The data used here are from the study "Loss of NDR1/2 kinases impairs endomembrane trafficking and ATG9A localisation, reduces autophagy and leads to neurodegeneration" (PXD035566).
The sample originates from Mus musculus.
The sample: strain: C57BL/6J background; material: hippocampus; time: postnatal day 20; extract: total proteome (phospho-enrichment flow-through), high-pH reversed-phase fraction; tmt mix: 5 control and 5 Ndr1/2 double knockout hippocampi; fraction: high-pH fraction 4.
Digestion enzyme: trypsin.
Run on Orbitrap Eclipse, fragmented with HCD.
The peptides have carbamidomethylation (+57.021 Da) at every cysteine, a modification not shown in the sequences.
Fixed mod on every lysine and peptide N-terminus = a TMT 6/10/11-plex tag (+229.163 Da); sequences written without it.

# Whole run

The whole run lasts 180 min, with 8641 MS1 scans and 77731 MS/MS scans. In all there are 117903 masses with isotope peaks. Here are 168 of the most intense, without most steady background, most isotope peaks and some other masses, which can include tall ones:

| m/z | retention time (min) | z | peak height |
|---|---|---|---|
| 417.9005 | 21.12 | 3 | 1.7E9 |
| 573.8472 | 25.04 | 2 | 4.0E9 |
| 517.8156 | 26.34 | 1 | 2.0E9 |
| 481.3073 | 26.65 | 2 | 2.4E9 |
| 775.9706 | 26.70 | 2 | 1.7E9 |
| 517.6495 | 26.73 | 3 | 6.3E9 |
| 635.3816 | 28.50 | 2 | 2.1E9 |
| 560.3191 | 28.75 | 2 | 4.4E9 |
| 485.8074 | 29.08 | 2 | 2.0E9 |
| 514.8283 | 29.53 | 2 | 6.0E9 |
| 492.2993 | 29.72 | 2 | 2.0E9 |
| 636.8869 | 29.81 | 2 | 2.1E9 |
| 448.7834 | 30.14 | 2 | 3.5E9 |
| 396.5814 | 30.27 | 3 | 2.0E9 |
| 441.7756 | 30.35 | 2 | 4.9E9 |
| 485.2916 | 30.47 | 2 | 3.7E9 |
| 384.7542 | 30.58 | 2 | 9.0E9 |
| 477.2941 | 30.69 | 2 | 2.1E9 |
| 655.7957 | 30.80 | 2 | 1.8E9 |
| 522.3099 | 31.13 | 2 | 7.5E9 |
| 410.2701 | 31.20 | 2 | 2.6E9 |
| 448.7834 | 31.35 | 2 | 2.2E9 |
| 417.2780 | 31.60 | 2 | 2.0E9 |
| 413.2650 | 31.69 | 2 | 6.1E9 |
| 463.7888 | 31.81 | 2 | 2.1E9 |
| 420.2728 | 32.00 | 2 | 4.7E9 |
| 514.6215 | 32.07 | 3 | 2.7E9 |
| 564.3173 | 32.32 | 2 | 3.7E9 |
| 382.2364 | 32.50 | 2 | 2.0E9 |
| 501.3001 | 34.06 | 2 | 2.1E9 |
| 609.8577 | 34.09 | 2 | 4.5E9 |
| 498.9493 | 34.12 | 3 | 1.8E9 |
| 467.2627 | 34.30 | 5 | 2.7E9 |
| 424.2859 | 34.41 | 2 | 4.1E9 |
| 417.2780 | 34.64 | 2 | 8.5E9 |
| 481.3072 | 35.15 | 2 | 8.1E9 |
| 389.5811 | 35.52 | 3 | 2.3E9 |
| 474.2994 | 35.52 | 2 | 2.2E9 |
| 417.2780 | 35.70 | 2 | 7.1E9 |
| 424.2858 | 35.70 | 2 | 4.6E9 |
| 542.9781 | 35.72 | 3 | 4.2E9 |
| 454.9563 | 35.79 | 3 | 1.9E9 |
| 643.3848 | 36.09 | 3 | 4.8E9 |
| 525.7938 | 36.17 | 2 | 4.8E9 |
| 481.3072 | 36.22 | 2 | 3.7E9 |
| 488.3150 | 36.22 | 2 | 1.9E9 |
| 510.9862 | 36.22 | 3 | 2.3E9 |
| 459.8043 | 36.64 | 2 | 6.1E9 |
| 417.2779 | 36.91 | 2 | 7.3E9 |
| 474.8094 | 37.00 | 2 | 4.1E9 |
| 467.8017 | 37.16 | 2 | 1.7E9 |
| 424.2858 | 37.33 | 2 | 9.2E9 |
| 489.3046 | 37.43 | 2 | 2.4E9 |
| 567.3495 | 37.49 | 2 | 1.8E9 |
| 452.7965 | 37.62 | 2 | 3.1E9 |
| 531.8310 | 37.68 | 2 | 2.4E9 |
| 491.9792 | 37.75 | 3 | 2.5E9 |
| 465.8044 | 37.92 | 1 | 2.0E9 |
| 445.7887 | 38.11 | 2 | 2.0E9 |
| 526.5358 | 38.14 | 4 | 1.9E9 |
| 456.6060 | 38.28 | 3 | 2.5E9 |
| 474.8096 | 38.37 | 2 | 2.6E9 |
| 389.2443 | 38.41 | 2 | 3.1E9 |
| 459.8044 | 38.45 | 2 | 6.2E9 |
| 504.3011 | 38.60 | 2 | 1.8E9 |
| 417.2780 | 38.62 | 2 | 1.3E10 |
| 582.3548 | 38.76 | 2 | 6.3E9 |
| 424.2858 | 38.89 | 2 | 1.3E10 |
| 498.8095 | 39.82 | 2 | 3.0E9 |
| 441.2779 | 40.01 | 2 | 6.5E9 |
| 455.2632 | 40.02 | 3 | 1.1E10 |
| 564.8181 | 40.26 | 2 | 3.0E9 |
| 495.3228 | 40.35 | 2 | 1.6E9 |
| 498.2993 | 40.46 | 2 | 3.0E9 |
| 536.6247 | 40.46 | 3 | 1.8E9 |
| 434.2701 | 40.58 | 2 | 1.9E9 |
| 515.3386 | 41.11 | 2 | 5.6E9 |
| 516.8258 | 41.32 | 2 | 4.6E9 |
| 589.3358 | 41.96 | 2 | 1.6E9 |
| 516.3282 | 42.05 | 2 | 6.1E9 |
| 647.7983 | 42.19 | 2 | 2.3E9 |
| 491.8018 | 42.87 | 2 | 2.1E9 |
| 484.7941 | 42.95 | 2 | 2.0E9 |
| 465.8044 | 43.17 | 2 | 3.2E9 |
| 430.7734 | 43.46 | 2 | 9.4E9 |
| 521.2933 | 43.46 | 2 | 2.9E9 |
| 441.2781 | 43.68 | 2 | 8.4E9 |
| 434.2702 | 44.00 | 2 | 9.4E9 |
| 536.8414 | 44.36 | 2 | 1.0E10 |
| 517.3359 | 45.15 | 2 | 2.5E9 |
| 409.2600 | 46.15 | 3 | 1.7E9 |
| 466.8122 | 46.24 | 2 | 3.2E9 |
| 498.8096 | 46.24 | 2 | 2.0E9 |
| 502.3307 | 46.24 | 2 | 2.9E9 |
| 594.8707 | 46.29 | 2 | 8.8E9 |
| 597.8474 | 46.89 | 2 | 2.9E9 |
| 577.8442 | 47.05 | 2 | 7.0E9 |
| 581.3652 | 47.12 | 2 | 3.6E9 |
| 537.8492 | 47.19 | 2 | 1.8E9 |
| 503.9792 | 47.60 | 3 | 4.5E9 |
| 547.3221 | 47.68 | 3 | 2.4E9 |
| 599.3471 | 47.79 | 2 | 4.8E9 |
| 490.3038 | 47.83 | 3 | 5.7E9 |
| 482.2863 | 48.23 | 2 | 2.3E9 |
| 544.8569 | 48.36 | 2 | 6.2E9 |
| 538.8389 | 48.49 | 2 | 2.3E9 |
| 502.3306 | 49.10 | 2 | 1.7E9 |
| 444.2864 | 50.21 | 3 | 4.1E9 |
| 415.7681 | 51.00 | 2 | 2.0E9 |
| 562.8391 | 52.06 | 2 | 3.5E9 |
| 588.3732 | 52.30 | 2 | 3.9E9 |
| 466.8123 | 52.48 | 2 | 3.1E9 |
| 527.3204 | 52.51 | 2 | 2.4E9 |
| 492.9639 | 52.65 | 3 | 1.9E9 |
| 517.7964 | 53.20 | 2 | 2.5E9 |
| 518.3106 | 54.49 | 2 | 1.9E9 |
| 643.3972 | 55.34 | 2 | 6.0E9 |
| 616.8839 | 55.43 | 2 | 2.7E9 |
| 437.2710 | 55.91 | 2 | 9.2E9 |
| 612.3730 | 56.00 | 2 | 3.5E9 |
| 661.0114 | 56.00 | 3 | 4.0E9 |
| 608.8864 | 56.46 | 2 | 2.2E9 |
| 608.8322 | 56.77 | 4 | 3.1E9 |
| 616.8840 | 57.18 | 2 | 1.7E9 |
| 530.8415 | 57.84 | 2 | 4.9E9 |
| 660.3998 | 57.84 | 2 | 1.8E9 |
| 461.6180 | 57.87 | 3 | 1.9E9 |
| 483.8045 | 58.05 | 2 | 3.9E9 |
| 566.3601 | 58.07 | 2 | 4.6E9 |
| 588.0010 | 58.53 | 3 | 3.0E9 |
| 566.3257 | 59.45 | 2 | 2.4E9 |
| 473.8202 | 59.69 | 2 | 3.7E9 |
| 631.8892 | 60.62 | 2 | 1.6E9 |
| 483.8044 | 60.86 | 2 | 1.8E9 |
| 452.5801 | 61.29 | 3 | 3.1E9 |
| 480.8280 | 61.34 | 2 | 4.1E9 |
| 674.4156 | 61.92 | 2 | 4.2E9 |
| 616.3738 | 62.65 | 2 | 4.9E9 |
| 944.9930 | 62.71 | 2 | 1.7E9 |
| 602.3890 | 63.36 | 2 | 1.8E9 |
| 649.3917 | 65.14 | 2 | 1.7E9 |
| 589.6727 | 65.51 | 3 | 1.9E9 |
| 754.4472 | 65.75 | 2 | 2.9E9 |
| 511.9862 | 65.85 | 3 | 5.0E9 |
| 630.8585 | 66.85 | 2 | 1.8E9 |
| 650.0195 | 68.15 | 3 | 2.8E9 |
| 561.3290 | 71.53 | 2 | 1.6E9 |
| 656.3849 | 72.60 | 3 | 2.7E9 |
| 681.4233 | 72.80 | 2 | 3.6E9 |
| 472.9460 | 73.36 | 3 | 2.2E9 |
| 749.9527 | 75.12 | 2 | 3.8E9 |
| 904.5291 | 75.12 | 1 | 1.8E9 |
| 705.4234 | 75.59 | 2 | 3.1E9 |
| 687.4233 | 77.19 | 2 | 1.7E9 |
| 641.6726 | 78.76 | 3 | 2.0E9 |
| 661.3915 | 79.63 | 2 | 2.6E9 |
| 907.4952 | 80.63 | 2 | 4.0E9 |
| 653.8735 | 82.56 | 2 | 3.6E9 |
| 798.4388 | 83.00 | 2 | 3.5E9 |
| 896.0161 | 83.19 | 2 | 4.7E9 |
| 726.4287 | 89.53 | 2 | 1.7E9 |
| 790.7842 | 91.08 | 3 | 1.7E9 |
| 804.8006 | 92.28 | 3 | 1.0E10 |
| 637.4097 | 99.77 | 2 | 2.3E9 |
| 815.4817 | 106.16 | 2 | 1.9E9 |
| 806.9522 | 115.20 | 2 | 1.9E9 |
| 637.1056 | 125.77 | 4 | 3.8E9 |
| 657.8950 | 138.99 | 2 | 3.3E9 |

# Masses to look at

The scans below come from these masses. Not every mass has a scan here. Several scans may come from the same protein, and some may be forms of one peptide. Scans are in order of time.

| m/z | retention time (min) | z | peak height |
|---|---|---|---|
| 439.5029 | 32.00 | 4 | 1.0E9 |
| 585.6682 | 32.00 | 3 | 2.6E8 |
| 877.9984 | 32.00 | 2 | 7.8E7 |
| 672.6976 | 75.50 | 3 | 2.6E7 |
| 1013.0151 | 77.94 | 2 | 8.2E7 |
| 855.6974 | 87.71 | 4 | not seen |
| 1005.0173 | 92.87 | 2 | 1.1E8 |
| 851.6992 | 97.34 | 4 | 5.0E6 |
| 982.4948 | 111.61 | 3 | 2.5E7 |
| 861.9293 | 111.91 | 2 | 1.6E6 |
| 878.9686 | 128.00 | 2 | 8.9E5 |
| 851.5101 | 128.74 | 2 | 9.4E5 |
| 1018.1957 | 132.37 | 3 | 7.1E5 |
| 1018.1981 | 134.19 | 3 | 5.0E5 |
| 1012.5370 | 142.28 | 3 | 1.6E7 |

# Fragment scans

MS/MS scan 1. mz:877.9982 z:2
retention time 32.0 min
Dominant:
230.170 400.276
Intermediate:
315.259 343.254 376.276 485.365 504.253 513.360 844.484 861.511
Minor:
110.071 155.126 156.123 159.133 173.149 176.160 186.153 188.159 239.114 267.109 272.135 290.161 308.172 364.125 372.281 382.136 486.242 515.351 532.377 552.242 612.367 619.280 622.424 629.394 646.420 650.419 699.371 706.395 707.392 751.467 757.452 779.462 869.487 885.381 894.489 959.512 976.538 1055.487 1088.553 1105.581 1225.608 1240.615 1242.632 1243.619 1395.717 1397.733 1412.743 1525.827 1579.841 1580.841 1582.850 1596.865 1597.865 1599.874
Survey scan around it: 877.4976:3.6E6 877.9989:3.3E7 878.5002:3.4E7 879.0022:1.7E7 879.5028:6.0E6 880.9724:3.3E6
Proposed sequence: LGIHEDSQNRK, firm
Source protein: Heat shock protein HSP 90-alpha (Hsp90aa1, P07901)
Fragment annotation: whole tag at 230.17; b2 at 400.28; y5 at 861.51; b1 at 343.25; a3 at 485.37; a1 at 315.26; y1 at 376.28; b3 at 513.36; y5-17 at 844.48; H immonium at 110.07; b6 at 894.49; y8 at 1242.63; b4 at 650.42; y3-17 at 629.39; a4 at 622.42; int HE at 267.11; y6 at 976.54; y6-17 at 959.51; int HED at 382.14; y8-17 at 1225.61; y10 at 1412.74; int GIH at 308.17; b5 at 779.46; a2 at 372.28; y7 at 1105.58; y2-17 at 515.35; y7-17 at 1088.55; int HED-18 at 364.13; int SQNR at 486.24; parent-17^2 at 869.49; y2 at 532.38; int HE-28 at 239.11; y4-17 at 757.45; y3 at 646.42; y10-17 at 1395.72; a5 at 751.47

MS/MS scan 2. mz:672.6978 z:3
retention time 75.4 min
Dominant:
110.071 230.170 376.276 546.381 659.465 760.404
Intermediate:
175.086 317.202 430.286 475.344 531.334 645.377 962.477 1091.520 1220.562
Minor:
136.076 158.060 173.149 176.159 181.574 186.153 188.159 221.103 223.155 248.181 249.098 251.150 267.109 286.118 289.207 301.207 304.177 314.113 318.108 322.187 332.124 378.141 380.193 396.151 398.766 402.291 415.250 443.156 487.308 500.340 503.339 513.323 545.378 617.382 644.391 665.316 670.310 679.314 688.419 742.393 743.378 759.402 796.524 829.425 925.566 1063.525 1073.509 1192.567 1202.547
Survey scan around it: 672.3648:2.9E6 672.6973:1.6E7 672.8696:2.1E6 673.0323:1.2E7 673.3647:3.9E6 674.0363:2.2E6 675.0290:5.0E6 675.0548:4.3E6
Proposed sequence: SLTNDW[Oxidation]EEHLAVK, good
Source protein: Heat shock protein HSP 90-alpha (Hsp90aa1, P07901)
Fragment annotation: y3 at 546.38; b5 at 760.40; H immonium at 110.07; y1 at 376.28; whole tag at 230.17; y4 at 659.47; b8 at 1220.56; y2 at 475.34; b7 at 1091.52; b2 at 430.29; b6 at 962.48; b3 at 531.33; b1 at 317.20; b4 at 645.38; int HL-28 at 223.16; a8 at 1192.57; int EH at 267.11; int HL at 251.15; a7 at 1063.53; y5 at 796.52; int EH-18 at 249.10; b9^2 at 679.31; a2 at 402.29; int W[Oxidation]E-18 at 314.11; a1 at 289.21; y6 at 925.57; y5^2 at 398.77; int EHL at 380.19; a4 at 617.38; b5-18 at 742.39; b3-18 at 513.32; b8-18 at 1202.55; y10^2 at 743.38; b7-18 at 1073.51; int EEH-18 at 378.14; int W[Oxidation]E at 332.12; int EEH at 396.15; a3 at 503.34; int DW[Oxidation] at 318.11; b9-18^2 at 670.31; int HLA at 322.19

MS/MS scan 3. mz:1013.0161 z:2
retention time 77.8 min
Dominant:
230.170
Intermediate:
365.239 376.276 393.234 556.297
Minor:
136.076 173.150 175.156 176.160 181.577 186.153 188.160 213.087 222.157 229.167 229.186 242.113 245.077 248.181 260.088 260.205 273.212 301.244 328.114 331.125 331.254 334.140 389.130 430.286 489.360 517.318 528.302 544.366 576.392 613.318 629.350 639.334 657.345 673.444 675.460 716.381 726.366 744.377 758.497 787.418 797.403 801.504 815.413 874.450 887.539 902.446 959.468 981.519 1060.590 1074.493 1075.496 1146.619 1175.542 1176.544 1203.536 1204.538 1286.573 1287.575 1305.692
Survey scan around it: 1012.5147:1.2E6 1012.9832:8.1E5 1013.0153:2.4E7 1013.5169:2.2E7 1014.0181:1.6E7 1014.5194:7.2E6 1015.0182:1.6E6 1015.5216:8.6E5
Proposed sequence: YYTSASGDEM[Oxidation]VSLK, firm
Source protein: Heat shock protein HSP 90-alpha (Hsp90aa1, P07901)
Fragment annotation: whole tag at 230.17; b1 at 393.23; a1 at 365.24; y1 at 376.28; b2 at 556.30; y3 at 576.39; b8 M+1 at 1075.50; b3 at 657.35; a2 at 528.30; b4 at 744.38; b8 at 1074.49; y2 at 489.36; b5 at 815.41; Y immonium at 136.08; b4-18 at 726.37; a4 at 716.38; y4 at 675.46; b9 at 1203.54; a3 at 629.35; b6 at 902.45; y6-64 at 887.54; y5-64 at 758.50; b10-64 M+1 at 1287.58; a5 at 787.42; a9 M+1 at 1176.54; int SGD at 260.09; b10-64 at 1286.57; a9 at 1175.54; b5-18 at 797.40; b3-18 at 639.33; y9-64 at 1146.62; b7 at 959.47; int SGDE at 389.13; a6 at 874.45; int DE at 245.08; int ASGD at 331.13; int M[Oxidation]VS at 334.14

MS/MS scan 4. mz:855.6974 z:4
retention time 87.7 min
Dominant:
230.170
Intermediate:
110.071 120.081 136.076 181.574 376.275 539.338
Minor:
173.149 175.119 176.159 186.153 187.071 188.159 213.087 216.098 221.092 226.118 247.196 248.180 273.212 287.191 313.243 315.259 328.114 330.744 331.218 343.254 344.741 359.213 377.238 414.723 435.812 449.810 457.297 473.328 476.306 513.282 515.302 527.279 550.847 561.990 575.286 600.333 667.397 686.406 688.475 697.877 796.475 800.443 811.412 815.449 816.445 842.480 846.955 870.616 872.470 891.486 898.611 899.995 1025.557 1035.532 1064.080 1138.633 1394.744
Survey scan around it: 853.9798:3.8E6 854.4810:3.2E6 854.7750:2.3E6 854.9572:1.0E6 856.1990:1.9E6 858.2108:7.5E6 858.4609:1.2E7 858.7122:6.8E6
Proposed sequence: TKPIW[Oxidation]TRNPDDITNEEYGEFYK, good
Source protein: Heat shock protein HSP 90-alpha (Hsp90aa1, P07901)
Fragment annotation: whole tag at 230.17; y1 at 376.28; Y immonium at 136.08; y2 at 539.34; F immonium at 120.08; y3 at 686.41; b11^2 at 900.00; y5 at 872.47; b11^3 at 600.33; b1 at 331.22; b2 at 688.48; y6 at 1035.53; b2^2 at 344.74; int TN at 216.10; b4^2 at 449.81; b10^2 at 842.48; b10^3 at 561.99; a4 at 870.62; b4 at 898.61; int GE at 187.07; b11-17^2 at 891.49; b14^2 at 1064.08; y4 at 815.45; int PDD at 328.11; int YG at 221.09; b5^2 at 550.85; int PD at 213.09

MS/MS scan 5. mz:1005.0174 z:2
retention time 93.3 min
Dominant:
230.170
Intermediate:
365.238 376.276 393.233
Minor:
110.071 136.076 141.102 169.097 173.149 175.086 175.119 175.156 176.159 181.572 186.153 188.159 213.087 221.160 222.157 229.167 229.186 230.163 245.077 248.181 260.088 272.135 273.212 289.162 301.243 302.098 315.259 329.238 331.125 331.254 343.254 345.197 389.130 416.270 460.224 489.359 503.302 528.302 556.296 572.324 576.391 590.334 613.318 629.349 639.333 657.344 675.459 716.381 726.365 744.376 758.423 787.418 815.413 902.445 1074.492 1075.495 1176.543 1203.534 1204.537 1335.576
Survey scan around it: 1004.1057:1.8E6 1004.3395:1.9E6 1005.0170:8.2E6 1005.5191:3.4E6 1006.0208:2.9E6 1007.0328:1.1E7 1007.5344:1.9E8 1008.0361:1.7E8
Against scan 3, the neutral mass is about 16.00 Da lighter. The peaks in common include scan 3's b5, b6, b8, b9, y1, y2, y3 and y4.
Proposed sequence: YYTSASGDEMVSLK, firm
Source protein: Heat shock protein HSP 90-alpha (Hsp90aa1, P07901)
Fragment annotation: whole tag at 230.17; b1 at 393.23; y1 at 376.28; a1 at 365.24; b2 at 556.30; y3 at 576.39; b8 M+1 at 1075.50; Y immonium at 136.08; b3 at 657.34; a2 at 528.30; b4 at 744.38; b8 at 1074.49; y2 at 489.36; b9 M+1 at 1204.54; a3 at 629.35; b9 at 1203.53; b5 at 815.41; a4 at 716.38; b4-18 at 726.37; int SGD at 260.09; y4 at 675.46; int GDE at 302.10; b3-18 at 639.33; a5 at 787.42; b6 at 902.45; int SGDE at 389.13; int ASGD at 331.13

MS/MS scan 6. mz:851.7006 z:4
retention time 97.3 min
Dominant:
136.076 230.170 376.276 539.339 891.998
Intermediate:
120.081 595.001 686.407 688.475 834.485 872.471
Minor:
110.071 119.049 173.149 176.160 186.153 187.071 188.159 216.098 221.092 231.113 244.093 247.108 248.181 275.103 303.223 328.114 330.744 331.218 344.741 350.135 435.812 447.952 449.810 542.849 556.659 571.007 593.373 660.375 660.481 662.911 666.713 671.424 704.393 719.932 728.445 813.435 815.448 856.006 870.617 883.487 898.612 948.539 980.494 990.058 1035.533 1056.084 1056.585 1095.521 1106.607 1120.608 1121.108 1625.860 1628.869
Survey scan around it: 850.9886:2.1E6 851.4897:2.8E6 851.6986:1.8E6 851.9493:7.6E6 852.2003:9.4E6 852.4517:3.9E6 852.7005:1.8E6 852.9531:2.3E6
Against scan 4, the neutral mass is about 15.99 Da lighter. The peaks in common include that scan's b4, b4^2, y1, y2, y3, y4, y5 and y6. Shifted by that mass, divided by the ion's charge: scan 4's b5^2 to 542.85, b10^2 to 834.49, b10^3 to 556.66, b11^2 to 892.00, b11^3 to 595.00.
Proposed sequence: TKPIWTRNPDDITNEEYGEFYK, firm
Source protein: Heat shock protein HSP 90-alpha (Hsp90aa1, P07901)
Fragment annotation: whole tag at 230.17; y1 at 376.28; Y immonium at 136.08; y2 at 539.34; b11^2 at 892.00; b11^3 at 595.00; y3 at 686.41; y5 at 872.47; F immonium at 120.08; b10^2 at 834.49; b2 at 688.48; b14^2 M+1 at 1056.59; int PDD at 328.11; y4 at 815.45; y6 at 1035.53; b10^3 at 556.66; b2^2 at 344.74; b8-17^2 at 719.93; b1 at 331.22; b11-17^2 at 883.49; b4^2 at 449.81; int TN at 216.10; int YG at 221.09; b14^2 at 1056.08; b15^2 M+1 at 1121.11; b7-17^2 at 662.91; int GE at 187.07; b14^3 at 704.39; a2 at 660.48; b5^2 at 542.85; int NE at 244.09; int EYG at 350.14; b4 at 898.61; a1 at 303.22; b13-18^2 at 990.06; b7^2 at 671.42; b15^2 at 1120.61; b8^2 at 728.45; b6^2 at 593.37; b12^2 at 948.54; a4 at 870.62; b7^3 at 447.95

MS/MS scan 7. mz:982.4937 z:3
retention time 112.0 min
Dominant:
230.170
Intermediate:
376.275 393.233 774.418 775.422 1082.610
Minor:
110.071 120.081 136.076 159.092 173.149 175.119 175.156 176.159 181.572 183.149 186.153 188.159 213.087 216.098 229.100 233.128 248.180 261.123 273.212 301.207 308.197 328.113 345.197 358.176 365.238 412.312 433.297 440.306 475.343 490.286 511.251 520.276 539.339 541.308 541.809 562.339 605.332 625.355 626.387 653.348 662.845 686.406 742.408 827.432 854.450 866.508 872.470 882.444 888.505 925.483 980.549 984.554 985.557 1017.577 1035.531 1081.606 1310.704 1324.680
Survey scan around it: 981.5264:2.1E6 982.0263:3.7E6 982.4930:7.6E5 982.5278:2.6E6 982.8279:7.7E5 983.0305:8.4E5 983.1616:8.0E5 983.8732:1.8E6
Relative to scan 6, this peptide measures about 458.31 Da lighter. The peaks in common include scan 6's y1, y2, y3, y5 and y6. Moved by the same mass, divided by the ion's charge: that scan's b4 to 440.31 (b2 here), b10^2 to 605.33 (b8^2 here), b11^2 to 662.85 (b9^2 here).
Proposed sequence: PIWTRNPDDITNEEYGEFYK, good
Source protein: Heat shock protein HSP 90-alpha (Hsp90aa1, P07901)
Fragment annotation: whole tag at 230.17; y1 at 376.28; b9^2 at 662.85; y2 at 539.34; Y immonium at 136.08; y5 at 872.47; y3 at 686.41; b2 at 440.31; F immonium at 120.08; b6-18^2 at 490.29; b8^2 at 605.33; a2 at 412.31; int PDD at 328.11; b9 at 1324.68; y6 at 1035.53; b6-17 at 980.55; b13-18^2 at 882.44; W immonium at 159.09; b5-17 at 866.51; b3 at 626.39

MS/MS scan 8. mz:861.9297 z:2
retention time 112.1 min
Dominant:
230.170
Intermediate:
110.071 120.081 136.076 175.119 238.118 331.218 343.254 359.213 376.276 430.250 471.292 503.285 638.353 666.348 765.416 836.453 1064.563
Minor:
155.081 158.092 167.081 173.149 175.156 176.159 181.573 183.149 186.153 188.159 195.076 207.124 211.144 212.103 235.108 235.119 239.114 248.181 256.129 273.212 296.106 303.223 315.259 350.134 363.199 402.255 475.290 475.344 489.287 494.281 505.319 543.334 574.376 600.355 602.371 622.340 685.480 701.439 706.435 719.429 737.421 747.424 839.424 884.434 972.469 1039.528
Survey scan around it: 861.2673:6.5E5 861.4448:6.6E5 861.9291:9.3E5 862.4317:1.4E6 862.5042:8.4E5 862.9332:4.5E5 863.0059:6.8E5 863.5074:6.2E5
Proposed sequence: TYQFDSFLESTR, firm
Source protein: Adhesion G protein-coupled receptor B1 (Adgrb1, Q3UHD1)
Fragment annotation: whole tag at 230.17; F immonium at 120.08; Y immonium at 136.08; y1 at 175.12; b1 at 331.22; y7 at 839.42; a1 at 303.22; y3 at 363.20; b3 at 622.34; b5 at 884.43; y1-17 at 158.09; b2 at 494.28

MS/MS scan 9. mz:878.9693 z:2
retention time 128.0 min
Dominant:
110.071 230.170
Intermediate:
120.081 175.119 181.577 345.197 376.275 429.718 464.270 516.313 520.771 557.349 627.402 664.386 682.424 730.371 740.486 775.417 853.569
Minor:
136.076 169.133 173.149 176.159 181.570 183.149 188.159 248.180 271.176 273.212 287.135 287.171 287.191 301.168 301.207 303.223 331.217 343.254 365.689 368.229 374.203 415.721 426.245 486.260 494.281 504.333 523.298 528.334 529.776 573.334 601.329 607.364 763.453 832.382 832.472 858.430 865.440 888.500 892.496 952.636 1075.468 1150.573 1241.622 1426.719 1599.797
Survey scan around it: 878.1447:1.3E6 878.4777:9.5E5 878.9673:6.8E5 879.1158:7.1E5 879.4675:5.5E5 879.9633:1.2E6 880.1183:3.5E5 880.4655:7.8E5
Proposed sequence: TYLGVESFDEVLR, firm
Source protein: Adhesion G protein-coupled receptor B1 (Adgrb1, Q3UHD1)
Fragment annotation: whole tag at 230.17; y1 at 175.12; y4 at 516.31; b4 at 664.39; F immonium at 120.08; b1 at 331.22; Y immonium at 136.08; b2 at 494.28; y2-17 at 271.18; a1 at 303.22; y10 at 1150.57; b5 at 763.45; b3 at 607.36; b9 at 1241.62; b6 at 892.50; y12 at 1426.72; y7 at 865.44

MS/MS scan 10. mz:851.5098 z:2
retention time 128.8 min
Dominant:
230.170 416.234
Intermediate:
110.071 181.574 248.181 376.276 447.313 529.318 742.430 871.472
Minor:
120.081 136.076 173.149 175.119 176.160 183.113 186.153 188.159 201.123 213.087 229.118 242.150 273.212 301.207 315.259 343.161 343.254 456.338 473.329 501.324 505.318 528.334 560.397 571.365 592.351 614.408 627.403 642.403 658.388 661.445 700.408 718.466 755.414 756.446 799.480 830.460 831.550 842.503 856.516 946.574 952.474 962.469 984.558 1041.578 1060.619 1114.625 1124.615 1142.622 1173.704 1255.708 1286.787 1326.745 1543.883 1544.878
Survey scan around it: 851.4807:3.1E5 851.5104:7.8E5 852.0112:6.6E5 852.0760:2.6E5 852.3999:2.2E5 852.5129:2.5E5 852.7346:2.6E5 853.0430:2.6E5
Proposed sequence: ADLINN[Deamidated]LGTIAK, firm
Source protein: Heat shock protein HSP 90-alpha (Hsp90aa1, P07901) (or a close relative)
Fragment annotation: whole tag at 230.17; b2 at 416.23; y1 at 376.28; b6 at 871.47; b3 at 529.32; y2 at 447.31; b1 at 301.21; b4 at 642.40; a1 at 273.21; y6 at 831.55; y5 at 718.47; y8 at 1060.62; a3 at 501.32; b8 at 1041.58; b7 at 984.56; y3 at 560.40; b9 at 1142.62; int DL-28 at 201.12; b5 at 756.45; y4 at 661.45; a4 at 614.41; int INN[Deamidated] at 343.16; int DL at 229.12; y9 at 1173.70; b11 at 1326.75; b10 at 1255.71; b9-18 at 1124.62; parent-18^2 at 842.50; y10 at 1286.79; y7 at 946.57; a9 at 1114.63

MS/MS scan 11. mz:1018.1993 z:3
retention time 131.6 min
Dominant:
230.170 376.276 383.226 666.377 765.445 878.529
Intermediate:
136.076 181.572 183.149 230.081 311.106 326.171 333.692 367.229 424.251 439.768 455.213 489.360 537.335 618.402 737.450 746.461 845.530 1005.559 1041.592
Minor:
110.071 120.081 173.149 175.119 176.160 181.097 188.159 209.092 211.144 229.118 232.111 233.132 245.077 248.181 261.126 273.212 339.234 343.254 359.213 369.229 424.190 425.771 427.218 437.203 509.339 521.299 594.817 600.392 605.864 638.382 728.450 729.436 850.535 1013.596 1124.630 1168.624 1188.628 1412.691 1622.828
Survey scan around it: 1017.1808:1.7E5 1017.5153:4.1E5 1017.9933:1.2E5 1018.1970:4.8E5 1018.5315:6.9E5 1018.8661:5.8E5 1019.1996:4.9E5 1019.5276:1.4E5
Proposed sequence: HGLEVIYM[Oxidation]IEPIDEYCVQQ[Deamidated]LK, firm
Source protein: Heat shock protein HSP 90-alpha (Hsp90aa1, P07901)
Fragment annotation: b5 at 765.45; b4 at 666.38; whole tag at 230.17; b6 at 878.53; y1 at 376.28; b5^2 at 383.23; Y immonium at 136.08; y2 at 489.36; b4^2 at 333.69; b7 at 1041.59; int PI-28 at 183.15; y4 at 746.46; int PID at 326.17; y3 at 618.40; b6^2 at 439.77; b3 at 537.34; b1 at 367.23; a5 at 737.45; b2 at 424.25; y6 at 1005.56; int EPID at 455.21; int YM[Oxidation] at 311.11; y5 at 845.53; b8-64 at 1124.63; int DE at 245.08; a4 at 638.38; H immonium at 110.07; b8 at 1188.63; a6 at 850.54; y4-17 at 729.44; a1 at 339.23; y7 at 1168.62; int M[Oxidation]I-28 at 233.13; a7 at 1013.60; int PI at 211.14; b7^2 at 521.30; y9 at 1412.69; y11 at 1622.83; a3 at 509.34; int EV at 229.12; int IYM[Oxidation] at 424.19; y3-18 at 600.39; int M[Oxidation]I at 261.13; b8^2 at 594.82; y4-18 at 728.45

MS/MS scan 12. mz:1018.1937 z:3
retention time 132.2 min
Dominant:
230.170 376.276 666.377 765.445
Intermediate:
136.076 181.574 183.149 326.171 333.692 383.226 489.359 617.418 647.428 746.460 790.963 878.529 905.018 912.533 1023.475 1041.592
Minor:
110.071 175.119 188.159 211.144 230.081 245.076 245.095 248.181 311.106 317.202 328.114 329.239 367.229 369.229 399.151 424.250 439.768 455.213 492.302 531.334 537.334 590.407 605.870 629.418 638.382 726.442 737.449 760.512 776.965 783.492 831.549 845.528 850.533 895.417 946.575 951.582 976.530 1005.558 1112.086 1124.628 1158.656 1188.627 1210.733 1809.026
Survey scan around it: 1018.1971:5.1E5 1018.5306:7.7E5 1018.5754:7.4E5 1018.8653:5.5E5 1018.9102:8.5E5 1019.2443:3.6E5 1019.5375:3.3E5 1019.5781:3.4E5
The same precursor as scan 11. A modification may sit on another residue here, which would move the fragments between the two sites. Recurring here: scan 11's b6^2, b7, b8, y1, y2, y4, y5 and y6.
Proposed sequence: HGLEVIYM[Oxidation]IEPIDEYCVQ[Deamidated]QLK, firm
Source protein: Heat shock protein HSP 90-alpha (Hsp90aa1, P07901)
Fragment annotation: whole tag at 230.17; y1 at 376.28; b5 at 765.45; b4 at 666.38; b6 at 878.53; y2 at 489.36; b5^2 at 383.23; Y immonium at 136.08; int PI-28 at 183.15; int PID at 326.17; b4^2 at 333.69; b7 at 1041.59; y4 at 746.46; y3 at 617.42; b3 at 537.33; b6^2 at 439.77; b1 at 367.23; a5 at 737.45; y6 at 1005.56; int PI at 211.14; y5 at 845.53; int YM[Oxidation] at 311.11; b2 at 424.25; H immonium at 110.07; b8 at 1188.63; int EPID at 455.21; a6 at 850.53; int DE at 245.08; a4 at 638.38; b8-64 at 1124.63

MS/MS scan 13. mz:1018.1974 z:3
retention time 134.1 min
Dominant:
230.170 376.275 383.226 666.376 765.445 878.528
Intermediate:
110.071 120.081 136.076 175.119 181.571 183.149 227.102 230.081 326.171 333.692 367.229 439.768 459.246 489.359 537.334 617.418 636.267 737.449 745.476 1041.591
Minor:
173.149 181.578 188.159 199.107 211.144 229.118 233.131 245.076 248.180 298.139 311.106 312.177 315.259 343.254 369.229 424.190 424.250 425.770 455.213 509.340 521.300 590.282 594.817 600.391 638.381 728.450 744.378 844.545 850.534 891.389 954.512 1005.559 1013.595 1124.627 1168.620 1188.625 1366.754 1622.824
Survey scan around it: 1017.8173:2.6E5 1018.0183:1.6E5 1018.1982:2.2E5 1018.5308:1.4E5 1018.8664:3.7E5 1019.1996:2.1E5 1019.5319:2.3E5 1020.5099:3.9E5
Proposed sequence: HGLEVIYM[Oxidation]IEPIDEYCVQ[Deamidated]QLK, speculative
Source protein: Heat shock protein HSP 90-alpha (Hsp90aa1, P07901), if the peptide is right
Fragment annotation: whole tag at 230.17; b5 at 765.45; b4 at 666.38; y1 at 376.28; b6 at 878.53; b5^2 at 383.23; Y immonium at 136.08; y2 at 489.36; b4^2 at 333.69; int PID at 326.17; int PI-28 at 183.15; b6^2 at 439.77; b7 at 1041.59; y3 at 617.42; b3 at 537.33; b1 at 367.23; int EP at 227.10; a5 at 737.45; H immonium at 110.07; b8-64 at 1124.63; int EPID at 455.21; b2 at 424.25; y6 at 1005.56; int YM[Oxidation] at 311.11; a6 at 850.53; y4-18 at 728.45; int EP-28 at 199.11; b8 at 1188.63; a4 at 638.38; y7 at 1168.62; y3-17 at 600.39; b8^2 at 594.82; b7^2 at 521.30; a3 at 509.34; a7 at 1013.60; int PI at 211.14; int DE at 245.08; int IYM[Oxidation] at 424.19; y11 at 1622.82; int EV at 229.12; b10-64 at 1366.75

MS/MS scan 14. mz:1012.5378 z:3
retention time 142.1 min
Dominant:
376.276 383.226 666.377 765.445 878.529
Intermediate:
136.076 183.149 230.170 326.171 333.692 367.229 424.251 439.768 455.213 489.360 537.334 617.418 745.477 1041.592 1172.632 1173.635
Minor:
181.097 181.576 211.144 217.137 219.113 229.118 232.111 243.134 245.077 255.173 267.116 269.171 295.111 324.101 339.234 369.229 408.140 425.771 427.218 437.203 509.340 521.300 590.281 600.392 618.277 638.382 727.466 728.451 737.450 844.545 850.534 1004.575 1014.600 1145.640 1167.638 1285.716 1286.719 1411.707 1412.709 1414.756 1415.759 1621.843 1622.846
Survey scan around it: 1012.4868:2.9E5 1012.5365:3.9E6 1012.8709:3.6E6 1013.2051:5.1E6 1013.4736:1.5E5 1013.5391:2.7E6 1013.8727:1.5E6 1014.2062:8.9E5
Compared with scan 12, this peptide measures about 16.97 Da lighter. Recurring here: that scan's b5, b5^2, b6, b6^2, b7, y1, y2 and y3.
Proposed sequence: HGLEVIYMIEPIDEYCVQQLK, firm
Source protein: Heat shock protein HSP 90-alpha (Hsp90aa1, P07901)
Fragment annotation: b5 at 765.45; b4 at 666.38; b6 at 878.53; y1 at 376.28; b5^2 at 383.23; Y immonium at 136.08; whole tag at 230.17; y2 at 489.36; b7 at 1041.59; b4^2 at 333.69; int PID at 326.17; y3 at 617.42; int PI-28 at 183.15; y4 at 745.48; b6^2 at 439.77; b8 M+1 at 1173.64; b3 at 537.33; b1 at 367.23; b8 at 1172.63; int EPID at 455.21; b2 at 424.25; y6 at 1004.58; y5 at 844.55; a5 at 737.45; int DE at 245.08; y4-17 at 728.45; a4 at 638.38; b7^2 at 521.30; y3-17 at 600.39; b10 M+1 at 1415.76; a6 at 850.53; int PI at 211.14; a3 at 509.34; b9 M+1 at 1286.72; int DEY at 408.14; b10 at 1414.76; y7 at 1167.64; y11 M+1 at 1622.85; b9 at 1285.72; int YM at 295.11; int YM-28 at 267.12; int EV at 229.12; a1 at 339.23; int YC at 324.10; y9 M+1 at 1412.71; y4-18 at 727.47; int PIDEY at 618.28; int LE at 243.13; y11 at 1621.84; y9 at 1411.71; b3^2 at 269.17

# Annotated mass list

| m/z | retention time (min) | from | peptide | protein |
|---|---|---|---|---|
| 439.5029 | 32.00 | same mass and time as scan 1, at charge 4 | LGIHEDSQNRK | Hsp90aa1 |
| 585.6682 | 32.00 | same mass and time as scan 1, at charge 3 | LGIHEDSQNRK | Hsp90aa1 |
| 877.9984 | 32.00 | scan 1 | LGIHEDSQNRK | Hsp90aa1 |
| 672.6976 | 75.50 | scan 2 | SLTNDW[Oxidation]EEHLAVK | Hsp90aa1 |
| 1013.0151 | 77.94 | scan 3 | YYTSASGDEM[Oxidation]VSLK | Hsp90aa1 |
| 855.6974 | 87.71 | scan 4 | TKPIW[Oxidation]TRNPDDITNEEYGEFYK | Hsp90aa1 |
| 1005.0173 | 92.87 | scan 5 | YYTSASGDEMVSLK | Hsp90aa1 |
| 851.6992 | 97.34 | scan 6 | TKPIWTRNPDDITNEEYGEFYK | Hsp90aa1 |
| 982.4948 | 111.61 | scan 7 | PIWTRNPDDITNEEYGEFYK | Hsp90aa1 |
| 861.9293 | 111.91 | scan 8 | TYQFDSFLESTR | Adgrb1 |
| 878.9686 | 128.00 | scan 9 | TYLGVESFDEVLR | Adgrb1 |
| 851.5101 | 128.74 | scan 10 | ADLINN[Deamidated]LGTIAK | Hsp90aa1 (or a close relative) |
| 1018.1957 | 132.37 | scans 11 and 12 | HGLEVIYM[Oxidation]IEPIDEYCVQQ[Deamidated]LK | Hsp90aa1 |
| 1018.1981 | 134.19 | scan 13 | HGLEVIYM[Oxidation]IEPIDEYCVQ[Deamidated]QLK (only a guess) | Hsp90aa1, if the peptide is right |
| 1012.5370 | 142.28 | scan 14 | HGLEVIYMIEPIDEYCVQQLK | Hsp90aa1 |

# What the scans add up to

- Scans 1, 2, 3, 4, 5, 6, 7, 10, 11, 12 and 14: 7 peptides of Heat shock protein HSP 90-alpha (Hsp90aa1, P07901). These scans cover residues 101-112, 294-328, 448-458, 466-479 and 515-535 of its 733 residues. 1 of the peptides could also come from a close relative. Scan 13 may belong here too.
- Scans 8 and 9: 2 peptides of Adhesion G protein-coupled receptor B1 (Adgrb1, Q3UHD1). These scans cover residues 101-125 of its 1582 residues.